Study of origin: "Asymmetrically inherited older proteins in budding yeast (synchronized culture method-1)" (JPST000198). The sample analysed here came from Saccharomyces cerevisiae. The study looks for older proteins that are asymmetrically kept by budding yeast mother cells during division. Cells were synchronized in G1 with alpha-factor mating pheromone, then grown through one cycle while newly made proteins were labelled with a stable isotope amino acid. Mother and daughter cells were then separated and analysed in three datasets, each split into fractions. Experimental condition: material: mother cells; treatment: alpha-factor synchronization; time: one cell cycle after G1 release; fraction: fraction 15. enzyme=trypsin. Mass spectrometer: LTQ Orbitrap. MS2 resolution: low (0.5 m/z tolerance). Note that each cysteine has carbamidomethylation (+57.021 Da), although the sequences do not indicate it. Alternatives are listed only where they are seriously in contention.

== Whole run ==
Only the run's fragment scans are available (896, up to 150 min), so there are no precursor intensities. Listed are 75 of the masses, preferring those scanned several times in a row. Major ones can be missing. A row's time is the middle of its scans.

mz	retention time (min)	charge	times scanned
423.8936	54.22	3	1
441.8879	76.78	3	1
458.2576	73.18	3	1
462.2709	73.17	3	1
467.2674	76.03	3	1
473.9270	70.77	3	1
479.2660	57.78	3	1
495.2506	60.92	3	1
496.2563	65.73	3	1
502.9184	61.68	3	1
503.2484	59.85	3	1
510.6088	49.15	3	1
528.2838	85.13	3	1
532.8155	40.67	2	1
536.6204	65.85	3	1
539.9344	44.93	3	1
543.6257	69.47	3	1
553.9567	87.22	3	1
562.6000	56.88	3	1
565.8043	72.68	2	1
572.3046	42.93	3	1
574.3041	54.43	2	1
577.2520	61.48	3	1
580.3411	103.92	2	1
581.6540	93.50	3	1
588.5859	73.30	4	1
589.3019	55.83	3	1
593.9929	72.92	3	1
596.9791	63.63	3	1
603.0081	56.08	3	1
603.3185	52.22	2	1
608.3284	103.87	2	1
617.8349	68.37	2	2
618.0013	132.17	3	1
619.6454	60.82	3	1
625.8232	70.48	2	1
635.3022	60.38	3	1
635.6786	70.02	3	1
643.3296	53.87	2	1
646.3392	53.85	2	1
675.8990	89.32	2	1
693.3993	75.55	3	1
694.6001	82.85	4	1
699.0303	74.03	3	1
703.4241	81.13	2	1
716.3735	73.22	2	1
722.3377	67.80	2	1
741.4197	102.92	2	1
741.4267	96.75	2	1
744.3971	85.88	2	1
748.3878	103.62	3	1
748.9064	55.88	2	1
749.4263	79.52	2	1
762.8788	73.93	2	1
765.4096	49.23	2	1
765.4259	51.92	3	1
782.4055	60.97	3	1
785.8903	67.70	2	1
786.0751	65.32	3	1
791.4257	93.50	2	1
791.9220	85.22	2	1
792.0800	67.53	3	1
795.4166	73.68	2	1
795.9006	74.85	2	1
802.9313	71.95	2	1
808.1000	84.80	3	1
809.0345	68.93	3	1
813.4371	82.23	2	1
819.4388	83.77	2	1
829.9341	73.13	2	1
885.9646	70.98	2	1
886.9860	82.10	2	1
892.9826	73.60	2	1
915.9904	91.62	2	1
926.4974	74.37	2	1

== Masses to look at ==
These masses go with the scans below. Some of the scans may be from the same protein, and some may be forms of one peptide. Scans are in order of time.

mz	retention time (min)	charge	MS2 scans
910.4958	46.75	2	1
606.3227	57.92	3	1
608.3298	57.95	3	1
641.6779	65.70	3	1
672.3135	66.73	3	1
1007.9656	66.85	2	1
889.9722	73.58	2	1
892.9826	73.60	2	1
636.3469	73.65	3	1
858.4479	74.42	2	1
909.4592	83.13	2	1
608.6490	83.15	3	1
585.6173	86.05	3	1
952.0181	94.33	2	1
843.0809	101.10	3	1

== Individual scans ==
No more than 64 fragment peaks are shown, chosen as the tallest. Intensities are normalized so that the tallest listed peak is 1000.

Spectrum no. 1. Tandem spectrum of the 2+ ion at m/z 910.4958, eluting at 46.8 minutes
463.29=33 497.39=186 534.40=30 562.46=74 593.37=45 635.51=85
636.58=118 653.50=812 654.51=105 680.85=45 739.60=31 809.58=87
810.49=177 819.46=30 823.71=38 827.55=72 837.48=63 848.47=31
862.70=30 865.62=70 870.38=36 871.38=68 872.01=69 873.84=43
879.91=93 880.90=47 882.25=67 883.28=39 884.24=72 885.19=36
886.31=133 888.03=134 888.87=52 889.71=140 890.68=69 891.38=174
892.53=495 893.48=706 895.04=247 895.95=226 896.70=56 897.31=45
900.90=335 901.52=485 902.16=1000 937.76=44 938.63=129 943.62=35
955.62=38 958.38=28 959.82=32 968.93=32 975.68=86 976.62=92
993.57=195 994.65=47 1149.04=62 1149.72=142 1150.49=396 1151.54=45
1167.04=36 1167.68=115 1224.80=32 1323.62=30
Ion assignments: nothing assigned
Candidate: none found

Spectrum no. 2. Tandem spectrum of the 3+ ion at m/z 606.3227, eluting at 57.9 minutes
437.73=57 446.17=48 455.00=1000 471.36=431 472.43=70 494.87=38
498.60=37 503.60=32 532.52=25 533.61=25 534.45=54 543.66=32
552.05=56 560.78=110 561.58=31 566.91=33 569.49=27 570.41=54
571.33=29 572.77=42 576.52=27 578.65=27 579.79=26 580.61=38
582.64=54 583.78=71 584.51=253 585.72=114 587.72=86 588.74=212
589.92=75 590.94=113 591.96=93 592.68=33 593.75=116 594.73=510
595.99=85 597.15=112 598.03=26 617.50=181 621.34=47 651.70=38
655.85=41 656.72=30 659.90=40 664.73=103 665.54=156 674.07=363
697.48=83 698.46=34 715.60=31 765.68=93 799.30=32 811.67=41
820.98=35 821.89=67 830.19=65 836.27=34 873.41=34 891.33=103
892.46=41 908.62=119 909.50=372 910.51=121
Ion assignments: 455.00 is y8(2+), 471.36 is y4, 472.43 is y4 M+1, 560.78 is b11(2+), 584.51 is y5, 617.50 is b12(2+), 621.34 is b6, 674.07 is b13(2+), 697.48 is y6, 698.46 is y6 M+1, 765.68 is y14(2+), 908.62 is y8, 909.50 is b9, 910.51 is b9 M+1
Candidate: SAEPHVNSSPNLIPVQK
Estimated confidence: 99%
Alternatives: none
Source protein: RNA-binding protein VTS1 (VTS1, Q08831)

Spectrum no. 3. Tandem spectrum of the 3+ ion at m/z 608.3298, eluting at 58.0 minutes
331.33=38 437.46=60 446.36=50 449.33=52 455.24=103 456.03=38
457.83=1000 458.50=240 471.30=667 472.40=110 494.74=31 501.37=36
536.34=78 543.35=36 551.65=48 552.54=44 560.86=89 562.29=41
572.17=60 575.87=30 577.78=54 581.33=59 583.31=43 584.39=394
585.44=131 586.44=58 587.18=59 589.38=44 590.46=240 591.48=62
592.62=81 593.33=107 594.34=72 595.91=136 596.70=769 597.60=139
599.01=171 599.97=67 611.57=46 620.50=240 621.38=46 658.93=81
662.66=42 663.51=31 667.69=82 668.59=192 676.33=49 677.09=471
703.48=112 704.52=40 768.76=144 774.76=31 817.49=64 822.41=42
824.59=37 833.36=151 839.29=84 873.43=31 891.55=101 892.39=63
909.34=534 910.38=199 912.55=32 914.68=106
Against scan 2, this peptide measures about 6.02 Da heavier. The peaks in common include that scan's b9 and b11(2+). Shifted by that mass, divided by the ion's charge: scan 2's y5 to 590.46, y6 to 703.48, y8 to 914.68, y8(2+) to 457.83, y14(2+) to 768.76.
Ion assignments: 455.24 is b9(2+), 457.83 is y8(2+), 501.37 is y9(2+), 560.86 is b11(2+), 590.46 is y5, 591.48 is y5 M+1, 703.48 is y6, 704.52 is y6 M+1, 768.76 is y14(2+), 817.49 is y7, 822.41 is b8, 833.36 is y15(2+), 909.34 is b9, 910.38 is b9 M+1, 914.68 is y8
Candidate: SAEPHVNSSPNLIPVQK[Label:13C(6)]
Estimated confidence: 99%
Alternatives: none
Source protein: RNA-binding protein VTS1 (VTS1, Q08831)

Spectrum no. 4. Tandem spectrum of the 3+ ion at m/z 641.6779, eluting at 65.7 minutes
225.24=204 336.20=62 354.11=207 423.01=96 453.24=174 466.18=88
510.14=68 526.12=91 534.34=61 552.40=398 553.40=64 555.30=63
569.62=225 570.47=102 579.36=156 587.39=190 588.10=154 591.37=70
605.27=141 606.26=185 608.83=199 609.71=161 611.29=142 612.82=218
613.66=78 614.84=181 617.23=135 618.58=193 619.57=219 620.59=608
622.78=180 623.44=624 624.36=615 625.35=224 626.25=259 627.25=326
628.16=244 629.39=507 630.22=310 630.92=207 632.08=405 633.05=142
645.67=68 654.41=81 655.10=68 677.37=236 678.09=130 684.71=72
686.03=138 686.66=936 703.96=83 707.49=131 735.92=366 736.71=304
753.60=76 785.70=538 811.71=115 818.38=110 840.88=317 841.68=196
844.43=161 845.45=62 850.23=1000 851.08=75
Ion assignments: 225.24 is b2, 336.20 is b3-H2O, 354.11 is b3, 453.24 is b4, 534.34 is b5-H2O, 552.40 is b5, 553.40 is b5 M+1, 569.62 is y5, 570.47 is y5 M+1, 579.36 is y10(2+), 686.66 is y12(2+), 735.92 is y13(2+), 785.70 is y14(2+), 850.23 is y15(2+)
Candidate: SHEVVP[Oxidation]TPLIHQISGMR[Label:13C(6)]
Estimated confidence: 25%
Alternatives: SHEVVPTPLIH[Oxidation]QISGMR[Label:13C(6)] (15%); SHEVVPTP[Oxidation]LIHQISGMR[Label:13C(6)] (10%); SHEVVPTPLIHQISGM[Oxidation]R[Label:13C(6)] (5%); something unlisted (45%)
The site of the modification is ambiguous.
Source protein: Serine/threonine-protein kinase RIO2 (RIO2, P40160), if the peptide is right

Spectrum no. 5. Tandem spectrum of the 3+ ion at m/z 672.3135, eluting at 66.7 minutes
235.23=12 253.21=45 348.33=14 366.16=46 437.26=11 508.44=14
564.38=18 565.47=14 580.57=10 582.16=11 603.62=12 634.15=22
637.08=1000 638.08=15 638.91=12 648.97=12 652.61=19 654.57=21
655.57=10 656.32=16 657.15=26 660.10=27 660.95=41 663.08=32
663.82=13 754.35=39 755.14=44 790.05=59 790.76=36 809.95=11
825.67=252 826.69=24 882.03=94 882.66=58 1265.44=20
Ion assignments: 253.21 is b2, 366.16 is b3, 660.10 is b13-H2O(2+), 754.35 is y13(2+), 790.05 is y14(2+), 825.67 is y15(2+), 882.03 is y16(2+)
Candidate: DHIAAGGKPVCVMDAWCK
Estimated confidence: 90%
Alternatives: none
Source protein: C-22 sterol desaturase ERG5 (ERG5, P54781)

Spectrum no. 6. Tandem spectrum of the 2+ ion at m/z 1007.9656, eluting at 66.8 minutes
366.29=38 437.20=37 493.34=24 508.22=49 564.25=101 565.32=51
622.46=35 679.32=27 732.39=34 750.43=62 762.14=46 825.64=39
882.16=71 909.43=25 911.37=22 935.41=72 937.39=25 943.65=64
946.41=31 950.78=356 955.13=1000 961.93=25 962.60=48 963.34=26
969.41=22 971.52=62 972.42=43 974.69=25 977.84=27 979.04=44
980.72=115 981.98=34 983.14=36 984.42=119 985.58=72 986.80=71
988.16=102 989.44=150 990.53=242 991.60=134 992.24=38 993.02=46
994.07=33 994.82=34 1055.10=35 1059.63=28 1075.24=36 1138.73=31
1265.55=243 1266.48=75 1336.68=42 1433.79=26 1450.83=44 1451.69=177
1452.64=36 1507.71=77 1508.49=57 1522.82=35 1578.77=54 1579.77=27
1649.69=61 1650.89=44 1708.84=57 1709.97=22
Ion assignments: 366.29 is b3, 437.20 is b4, 493.34 is y3, 508.22 is b5, 564.25 is y4, 565.32 is b6, 622.46 is b7, 679.32 is y5, 732.39 is b8-H2O, 750.43 is b8, 909.43 is y7, 946.41 is b10, 950.78 is y17(2+), 1265.55 is y10, 1266.48 is y10 M+1, 1336.68 is b13, 1450.83 is y12, 1451.69 is b14, 1452.64 is b14 M+1, 1507.71 is y13, 1522.82 is b15, 1578.77 is y14, 1579.77 is y14 M+1, 1649.69 is y15, 1708.84 is b16, 1709.97 is b16 M+1
Candidate: DHIAAGGKPVCVMDAWCK
Estimated confidence: 99%
Alternatives: none
Source protein: C-22 sterol desaturase ERG5 (ERG5, P54781)

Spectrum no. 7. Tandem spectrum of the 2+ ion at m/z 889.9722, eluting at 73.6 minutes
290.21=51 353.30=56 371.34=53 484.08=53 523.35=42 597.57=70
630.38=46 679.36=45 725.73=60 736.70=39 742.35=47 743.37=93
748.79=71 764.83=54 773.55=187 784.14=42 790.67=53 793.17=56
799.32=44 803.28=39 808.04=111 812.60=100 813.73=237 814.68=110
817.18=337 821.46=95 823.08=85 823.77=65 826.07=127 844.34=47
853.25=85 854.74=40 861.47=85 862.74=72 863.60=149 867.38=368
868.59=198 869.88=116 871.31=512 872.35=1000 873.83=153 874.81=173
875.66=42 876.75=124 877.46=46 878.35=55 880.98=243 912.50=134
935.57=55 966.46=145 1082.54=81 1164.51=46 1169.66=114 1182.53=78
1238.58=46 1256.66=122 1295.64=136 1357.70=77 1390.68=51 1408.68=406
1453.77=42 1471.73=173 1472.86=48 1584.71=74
Ion assignments: 290.21 is b3-H2O, 353.30 is y3-H2O, 371.34 is y3, 523.35 is b5, 773.55 is b15(2+), 812.60 is y16-H2O(2+), 817.18 is b16(2+), 821.46 is y16(2+), 867.38 is b9, 880.98 is parent-H2O(2+), 912.50 is y8, 966.46 is b10, 1082.54 is y10, 1164.51 is b12-H2O, 1169.66 is y11, 1182.53 is b12, 1238.58 is y12-H2O, 1256.66 is y12, 1295.64 is b13, 1357.70 is y13, 1390.68 is b14-H2O, 1408.68 is b14, 1453.77 is y14-H2O, 1471.73 is y14, 1472.86 is y14 M+1, 1584.71 is y15
Candidate: HGINTSSGIVSELIHSK
Estimated confidence: 99%
Alternatives: none
Source protein: NADPH-dependent aldehyde reductase ARI1 (ARI1, P53111)

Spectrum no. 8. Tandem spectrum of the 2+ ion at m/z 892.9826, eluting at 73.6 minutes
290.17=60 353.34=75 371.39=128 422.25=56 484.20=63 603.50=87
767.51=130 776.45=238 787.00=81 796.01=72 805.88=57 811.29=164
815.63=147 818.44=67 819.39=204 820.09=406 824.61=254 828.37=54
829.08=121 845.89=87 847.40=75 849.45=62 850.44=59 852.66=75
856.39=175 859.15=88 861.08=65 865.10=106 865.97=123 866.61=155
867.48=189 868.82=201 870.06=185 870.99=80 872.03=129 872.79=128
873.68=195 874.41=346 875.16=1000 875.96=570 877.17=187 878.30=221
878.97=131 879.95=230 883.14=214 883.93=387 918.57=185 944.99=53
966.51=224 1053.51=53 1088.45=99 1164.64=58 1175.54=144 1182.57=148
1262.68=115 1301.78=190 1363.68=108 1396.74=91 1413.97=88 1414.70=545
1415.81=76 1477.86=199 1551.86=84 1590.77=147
Compared with scan 7, this peptide measures about 6.02 Da heavier. Recurring here: that scan's b9, b10 and b12. Moved by the same mass: scan 7's y8 to 918.57, y12 to 1262.68, y13 to 1363.68, y14 to 1477.86, y15 to 1590.77.
Ion assignments: 290.17 is b3-H2O, 422.25 is b4, 603.50 is y5, 787.00 is y15-H2O(2+), 796.01 is y15(2+), 815.63 is y16-H2O(2+), 819.39 is y7, 824.61 is y16(2+), 849.45 is b9-H2O, 867.48 is b9, 883.93 is parent-H2O(2+), 918.57 is y8, 966.51 is b10, 1053.51 is b11, 1164.64 is b12-H2O, 1182.57 is b12, 1262.68 is y12, 1363.68 is y13, 1477.86 is y14, 1590.77 is y15
Candidate: HGINTSSGIVSELIHSK[Label:13C(6)]
Estimated confidence: 99%
Alternatives: none
Source protein: NADPH-dependent aldehyde reductase ARI1 (ARI1, P53111)

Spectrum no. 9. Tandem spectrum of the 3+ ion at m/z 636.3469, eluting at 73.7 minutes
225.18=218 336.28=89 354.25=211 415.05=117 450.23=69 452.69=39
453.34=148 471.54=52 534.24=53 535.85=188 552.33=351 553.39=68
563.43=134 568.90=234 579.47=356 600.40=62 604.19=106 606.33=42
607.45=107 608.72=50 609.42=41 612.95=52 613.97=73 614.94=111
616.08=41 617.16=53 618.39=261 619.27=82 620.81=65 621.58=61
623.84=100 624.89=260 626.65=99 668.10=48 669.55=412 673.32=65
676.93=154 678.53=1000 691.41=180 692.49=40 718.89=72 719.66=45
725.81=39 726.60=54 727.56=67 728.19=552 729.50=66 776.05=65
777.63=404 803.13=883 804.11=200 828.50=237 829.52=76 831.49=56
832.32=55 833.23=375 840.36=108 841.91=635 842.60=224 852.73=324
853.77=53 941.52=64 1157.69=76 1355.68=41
Ion assignments: 225.18 is b2, 336.28 is b3-H2O, 354.25 is b3, 453.34 is b4, 534.24 is b5-H2O, 552.33 is b5, 553.39 is b5 M+1, 579.47 is y10(2+), 607.45 is y16(3+), 669.55 is y12-H2O(2+) or b12(2+), 678.53 is y12(2+), 726.60 is b13(2+), 728.19 is y13(2+), 777.63 is y14(2+), 833.23 is y15-H2O(2+), 841.91 is y15(2+), 1157.69 is y10
Candidate: SHEVVPTPLIHQISGMR[Label:13C(6)]
Estimated confidence: 90%
Alternatives: none
Source protein: Serine/threonine-protein kinase RIO2 (RIO2, P40160)

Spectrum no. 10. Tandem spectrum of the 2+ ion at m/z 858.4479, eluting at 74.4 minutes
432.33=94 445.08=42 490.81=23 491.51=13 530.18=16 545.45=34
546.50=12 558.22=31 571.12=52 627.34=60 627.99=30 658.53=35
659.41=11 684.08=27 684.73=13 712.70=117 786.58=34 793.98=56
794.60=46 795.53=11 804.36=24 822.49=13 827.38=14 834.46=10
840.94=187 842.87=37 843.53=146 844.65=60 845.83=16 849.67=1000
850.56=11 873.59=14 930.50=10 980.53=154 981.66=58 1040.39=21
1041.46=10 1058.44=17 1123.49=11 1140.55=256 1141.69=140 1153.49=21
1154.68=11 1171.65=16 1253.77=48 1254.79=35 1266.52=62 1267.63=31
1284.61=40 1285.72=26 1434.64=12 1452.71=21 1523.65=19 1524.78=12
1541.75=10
Ion assignments: 432.33 is y4, 490.81 is y9(2+), 545.45 is y5, 546.50 is y5 M+1, 558.22 is b5-H2O, 571.12 is y10(2+), 627.34 is y11(2+), 658.53 is y6, 659.41 is y6 M+1, 684.08 is y12(2+), 712.70 is y13(2+), 786.58 is y7, 793.98 is y14(2+), 843.53 is y8, 844.65 is y8 M+1, 849.67 is parent-H2O(2+), 930.50 is b8, 980.53 is y9, 981.66 is y9 M+1, 1040.39 is b9-H2O, 1140.55 is y10, 1141.69 is y10 M+1, 1153.49 is b10-H2O, 1171.65 is b10, 1253.77 is y11, 1254.79 is y11 M+1, 1284.61 is b11, 1285.72 is b11 M+1, 1452.71 is b13-H2O
Candidate: EYGLICHGQLISVAR
Estimated confidence: 99%
Alternatives: none
Source protein: Mitochondrial genome maintenance protein MGM101 (MGM101, P32787)

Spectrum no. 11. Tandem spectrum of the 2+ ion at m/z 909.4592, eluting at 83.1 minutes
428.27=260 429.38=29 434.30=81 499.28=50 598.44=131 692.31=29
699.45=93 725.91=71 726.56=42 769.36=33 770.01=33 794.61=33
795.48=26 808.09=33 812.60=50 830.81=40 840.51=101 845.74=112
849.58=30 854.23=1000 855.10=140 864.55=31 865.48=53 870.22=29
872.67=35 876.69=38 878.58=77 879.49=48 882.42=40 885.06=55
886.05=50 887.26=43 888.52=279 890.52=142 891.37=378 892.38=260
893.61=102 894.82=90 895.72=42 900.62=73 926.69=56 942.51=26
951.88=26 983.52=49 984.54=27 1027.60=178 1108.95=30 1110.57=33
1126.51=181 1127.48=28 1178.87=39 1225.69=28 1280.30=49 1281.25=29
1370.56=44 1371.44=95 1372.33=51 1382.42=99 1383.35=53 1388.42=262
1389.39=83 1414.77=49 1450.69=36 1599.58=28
Ion assignments: 598.44 is y5, 692.31 is b6, 699.45 is y6, 794.61 is y7-H2O, 812.60 is y7, 864.55 is a8, 900.62 is parent-H2O(2+), 926.69 is y8, 1027.60 is y9, 1126.51 is y10, 1127.48 is y10 M+1, 1225.69 is y11, 1414.77 is b13, 1450.69 is y13-H2O
Candidate: TTFENVVTNLTGHTQR
Estimated confidence: 99%
Alternatives: none
Source protein: Clathrin adapter accessory protein LAA2 (LAA2, P32788)

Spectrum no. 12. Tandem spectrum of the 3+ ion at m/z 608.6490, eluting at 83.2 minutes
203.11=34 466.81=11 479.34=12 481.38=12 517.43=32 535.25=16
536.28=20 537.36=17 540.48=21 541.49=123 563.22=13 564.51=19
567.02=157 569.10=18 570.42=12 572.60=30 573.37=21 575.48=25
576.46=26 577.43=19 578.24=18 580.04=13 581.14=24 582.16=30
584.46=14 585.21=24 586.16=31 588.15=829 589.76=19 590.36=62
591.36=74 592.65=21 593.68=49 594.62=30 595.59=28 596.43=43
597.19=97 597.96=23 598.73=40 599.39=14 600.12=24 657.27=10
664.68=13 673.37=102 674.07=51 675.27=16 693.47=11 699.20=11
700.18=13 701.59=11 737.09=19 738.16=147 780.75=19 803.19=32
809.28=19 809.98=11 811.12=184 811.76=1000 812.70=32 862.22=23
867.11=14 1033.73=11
Ion assignments: 203.11 is b2, 517.43 is y9(2+), 541.49 is y14(3+), 567.02 is y10(2+), 673.37 is y12(2+), 738.16 is y13(2+), 811.76 is y14(2+), 862.22 is y15(2+)
Candidate: TTFENVVTNLTGHTQR[Label:13C(6)]
Estimated confidence: 99%
Alternatives: none
Source protein: Clathrin adapter accessory protein LAA2 (LAA2, P32788)

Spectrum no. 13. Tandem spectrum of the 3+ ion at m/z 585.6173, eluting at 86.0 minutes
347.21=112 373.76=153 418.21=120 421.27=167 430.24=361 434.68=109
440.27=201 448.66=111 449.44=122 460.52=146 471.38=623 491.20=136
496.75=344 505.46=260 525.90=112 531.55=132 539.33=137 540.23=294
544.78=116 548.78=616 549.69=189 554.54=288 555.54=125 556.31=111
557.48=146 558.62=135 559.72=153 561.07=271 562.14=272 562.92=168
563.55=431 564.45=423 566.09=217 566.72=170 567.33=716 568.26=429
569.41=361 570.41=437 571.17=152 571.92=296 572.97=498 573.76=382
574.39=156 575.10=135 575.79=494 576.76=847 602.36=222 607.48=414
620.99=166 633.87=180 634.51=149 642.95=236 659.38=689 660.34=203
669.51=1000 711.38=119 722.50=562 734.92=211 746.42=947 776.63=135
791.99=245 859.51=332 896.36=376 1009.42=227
Ion assignments: 373.76 is y8(2+), 418.21 is b4, 430.24 is y9(2+), 448.66 is b8(2+), 471.38 is y5, 505.46 is b9(2+), 548.78 is b10(2+), 602.36 is y6, 620.99 is y12(2+), 642.95 is b12(2+), 659.38 is y7, 660.34 is y7 M+1, 669.51 is y13(2+), 734.92 is y14(2+), 746.42 is y8, 776.63 is b15(2+), 791.99 is y15(2+), 859.51 is y9, 896.36 is b8, 1009.42 is b9
Candidate: DGNMPHMIISGMPGIGK
Estimated confidence: 99%
Alternatives: none
Source protein: Replication factor C subunit 4 (RFC4, P40339)

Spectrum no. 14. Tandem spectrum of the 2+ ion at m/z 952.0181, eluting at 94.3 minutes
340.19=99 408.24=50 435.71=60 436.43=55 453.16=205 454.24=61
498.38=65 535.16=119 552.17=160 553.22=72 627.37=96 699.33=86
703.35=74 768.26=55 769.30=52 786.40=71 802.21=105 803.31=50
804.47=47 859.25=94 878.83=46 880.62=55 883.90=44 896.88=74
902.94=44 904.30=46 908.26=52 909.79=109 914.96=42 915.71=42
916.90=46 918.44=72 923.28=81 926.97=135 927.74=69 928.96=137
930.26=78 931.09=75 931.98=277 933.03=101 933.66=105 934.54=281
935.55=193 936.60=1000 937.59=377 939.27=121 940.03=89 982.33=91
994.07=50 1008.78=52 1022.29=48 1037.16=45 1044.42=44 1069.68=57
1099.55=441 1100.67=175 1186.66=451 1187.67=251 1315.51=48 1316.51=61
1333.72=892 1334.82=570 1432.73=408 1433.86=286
Ion assignments: 340.19 is b4-H2O, 453.16 is b5-H2O, 498.38 is y4, 627.37 is y5, 699.33 is b7-H2O, 786.40 is b8-H2O, 802.21 is y14(2+), 804.47 is b8, 859.25 is y15(2+), 936.60 is y8, 937.59 is y8 M+1, 1099.55 is y9, 1100.67 is y9 M+1, 1186.66 is y10, 1187.67 is y10 M+1, 1333.72 is y11, 1334.82 is y11 M+1, 1432.73 is y12, 1433.86 is y12 M+1
Candidate: SVNGLVFSYPIVETIHK
Estimated confidence: 99%
Alternatives: none
Source protein: Phosphoribosylaminoimidazole carboxylase (ADE2, P21264)

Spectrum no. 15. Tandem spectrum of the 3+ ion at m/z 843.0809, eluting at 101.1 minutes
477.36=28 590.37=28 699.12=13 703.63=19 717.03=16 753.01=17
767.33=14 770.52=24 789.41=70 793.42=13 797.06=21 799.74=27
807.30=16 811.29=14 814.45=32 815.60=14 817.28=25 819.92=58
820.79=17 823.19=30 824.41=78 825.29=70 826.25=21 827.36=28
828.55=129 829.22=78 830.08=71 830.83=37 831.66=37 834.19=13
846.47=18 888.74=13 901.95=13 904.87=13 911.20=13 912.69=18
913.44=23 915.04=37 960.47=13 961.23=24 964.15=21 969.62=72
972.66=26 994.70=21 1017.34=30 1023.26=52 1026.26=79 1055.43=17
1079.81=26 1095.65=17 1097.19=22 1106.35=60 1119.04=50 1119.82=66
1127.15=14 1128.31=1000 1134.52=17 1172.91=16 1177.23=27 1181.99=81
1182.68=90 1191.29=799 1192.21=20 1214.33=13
Ion assignments: 477.36 is y4, 590.37 is y5, 770.52 is b8, 915.04 is y15(2+), 969.62 is b17(2+), 972.66 is y16(2+), 994.70 is y8, 1023.26 is y17(2+), 1026.26 is b18(2+), 1079.81 is y18(2+), 1128.31 is y19(2+), 1181.99 is b21-H2O(2+), 1191.29 is b21(2+)
Candidate: SGQPLTDAHYQSFTYQILCGLK
Estimated confidence: 99%
Alternatives: none
Source protein: Mitogen-activated protein kinase SLT2/MPK1 (SLT2, Q00772)

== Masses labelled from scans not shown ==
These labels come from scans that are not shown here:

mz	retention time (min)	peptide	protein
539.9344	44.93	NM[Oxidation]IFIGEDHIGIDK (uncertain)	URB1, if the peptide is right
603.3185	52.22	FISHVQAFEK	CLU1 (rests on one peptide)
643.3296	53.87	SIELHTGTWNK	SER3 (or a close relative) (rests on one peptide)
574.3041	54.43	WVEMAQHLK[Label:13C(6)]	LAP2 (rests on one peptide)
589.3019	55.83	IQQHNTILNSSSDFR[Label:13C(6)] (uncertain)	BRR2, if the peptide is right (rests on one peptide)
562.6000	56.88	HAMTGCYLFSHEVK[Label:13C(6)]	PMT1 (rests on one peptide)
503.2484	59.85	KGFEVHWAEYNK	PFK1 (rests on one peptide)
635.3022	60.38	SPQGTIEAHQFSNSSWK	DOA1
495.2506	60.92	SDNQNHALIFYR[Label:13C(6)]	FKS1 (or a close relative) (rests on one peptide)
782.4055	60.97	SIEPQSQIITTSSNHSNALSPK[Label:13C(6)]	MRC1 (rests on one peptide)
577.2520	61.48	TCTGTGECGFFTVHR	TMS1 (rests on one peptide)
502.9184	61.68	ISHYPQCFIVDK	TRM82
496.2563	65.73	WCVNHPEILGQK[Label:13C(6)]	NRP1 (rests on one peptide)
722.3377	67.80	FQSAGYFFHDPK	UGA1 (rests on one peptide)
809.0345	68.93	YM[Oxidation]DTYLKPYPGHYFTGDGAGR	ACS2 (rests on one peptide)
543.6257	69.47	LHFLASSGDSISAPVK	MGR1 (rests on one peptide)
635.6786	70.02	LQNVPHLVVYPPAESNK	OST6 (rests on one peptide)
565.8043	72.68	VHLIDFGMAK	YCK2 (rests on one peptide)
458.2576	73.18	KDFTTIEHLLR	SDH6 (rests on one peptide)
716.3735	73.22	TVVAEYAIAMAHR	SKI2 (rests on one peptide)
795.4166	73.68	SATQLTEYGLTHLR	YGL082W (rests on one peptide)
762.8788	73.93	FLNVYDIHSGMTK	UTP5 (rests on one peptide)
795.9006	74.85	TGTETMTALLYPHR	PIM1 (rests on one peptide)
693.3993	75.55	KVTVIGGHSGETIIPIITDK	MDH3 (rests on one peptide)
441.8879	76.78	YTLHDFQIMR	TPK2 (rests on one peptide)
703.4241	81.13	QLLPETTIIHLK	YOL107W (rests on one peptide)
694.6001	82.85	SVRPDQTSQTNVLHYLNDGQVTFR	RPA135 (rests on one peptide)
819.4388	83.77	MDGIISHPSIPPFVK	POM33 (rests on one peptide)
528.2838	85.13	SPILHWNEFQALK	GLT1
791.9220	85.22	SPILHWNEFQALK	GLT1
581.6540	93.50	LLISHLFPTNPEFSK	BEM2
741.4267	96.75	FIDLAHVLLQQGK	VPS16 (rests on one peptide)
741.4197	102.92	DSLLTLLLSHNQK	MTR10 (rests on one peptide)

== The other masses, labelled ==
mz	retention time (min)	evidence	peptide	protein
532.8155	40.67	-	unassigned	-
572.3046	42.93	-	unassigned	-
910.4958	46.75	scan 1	unassigned	-
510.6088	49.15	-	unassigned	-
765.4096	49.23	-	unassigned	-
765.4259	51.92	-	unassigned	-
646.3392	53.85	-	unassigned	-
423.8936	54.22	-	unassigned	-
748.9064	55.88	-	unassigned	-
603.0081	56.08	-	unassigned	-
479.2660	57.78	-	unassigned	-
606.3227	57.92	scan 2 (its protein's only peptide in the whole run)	SAEPHVNSSPNLIPVQK	VTS1 (rests on one peptide)
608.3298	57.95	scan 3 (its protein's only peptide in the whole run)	SAEPHVNSSPNLIPVQK[Label:13C(6)]	VTS1 (rests on one peptide)
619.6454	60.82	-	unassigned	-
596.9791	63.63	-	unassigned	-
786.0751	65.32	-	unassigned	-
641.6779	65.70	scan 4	SHEVVP[Oxidation]TPLIHQISGMR[Label:13C(6)] (only a guess)	RIO2, if the peptide is right
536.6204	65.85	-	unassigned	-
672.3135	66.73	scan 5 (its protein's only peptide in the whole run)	DHIAAGGKPVCVMDAWCK	ERG5 (rests on one peptide)
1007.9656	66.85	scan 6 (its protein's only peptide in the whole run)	DHIAAGGKPVCVMDAWCK	ERG5 (rests on one peptide)
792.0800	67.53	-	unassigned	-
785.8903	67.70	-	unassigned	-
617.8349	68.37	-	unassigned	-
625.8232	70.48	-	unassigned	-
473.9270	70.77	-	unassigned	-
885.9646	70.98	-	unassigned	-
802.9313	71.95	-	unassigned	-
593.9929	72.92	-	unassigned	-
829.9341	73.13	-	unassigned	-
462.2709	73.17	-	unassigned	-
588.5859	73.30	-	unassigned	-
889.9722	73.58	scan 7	HGINTSSGIVSELIHSK	ARI1
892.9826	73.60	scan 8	HGINTSSGIVSELIHSK[Label:13C(6)]	ARI1
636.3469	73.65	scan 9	SHEVVPTPLIHQISGMR[Label:13C(6)]	RIO2
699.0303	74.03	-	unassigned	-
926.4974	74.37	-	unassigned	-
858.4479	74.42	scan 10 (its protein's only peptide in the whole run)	EYGLICHGQLISVAR	MGM101 (rests on one peptide)
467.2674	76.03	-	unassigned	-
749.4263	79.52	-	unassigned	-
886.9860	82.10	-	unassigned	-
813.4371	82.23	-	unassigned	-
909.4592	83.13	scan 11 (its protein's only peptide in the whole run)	TTFENVVTNLTGHTQR	LAA2 (rests on one peptide)
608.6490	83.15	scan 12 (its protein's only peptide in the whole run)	TTFENVVTNLTGHTQR[Label:13C(6)]	LAA2 (rests on one peptide)
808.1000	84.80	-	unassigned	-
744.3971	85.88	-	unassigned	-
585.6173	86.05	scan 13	DGNMPHMIISGMPGIGK	RFC4
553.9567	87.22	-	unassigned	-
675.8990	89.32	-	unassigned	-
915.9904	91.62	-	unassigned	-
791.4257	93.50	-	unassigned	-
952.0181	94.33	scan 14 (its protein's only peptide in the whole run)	SVNGLVFSYPIVETIHK	ADE2 (rests on one peptide)
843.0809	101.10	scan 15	SGQPLTDAHYQSFTYQILCGLK	SLT2
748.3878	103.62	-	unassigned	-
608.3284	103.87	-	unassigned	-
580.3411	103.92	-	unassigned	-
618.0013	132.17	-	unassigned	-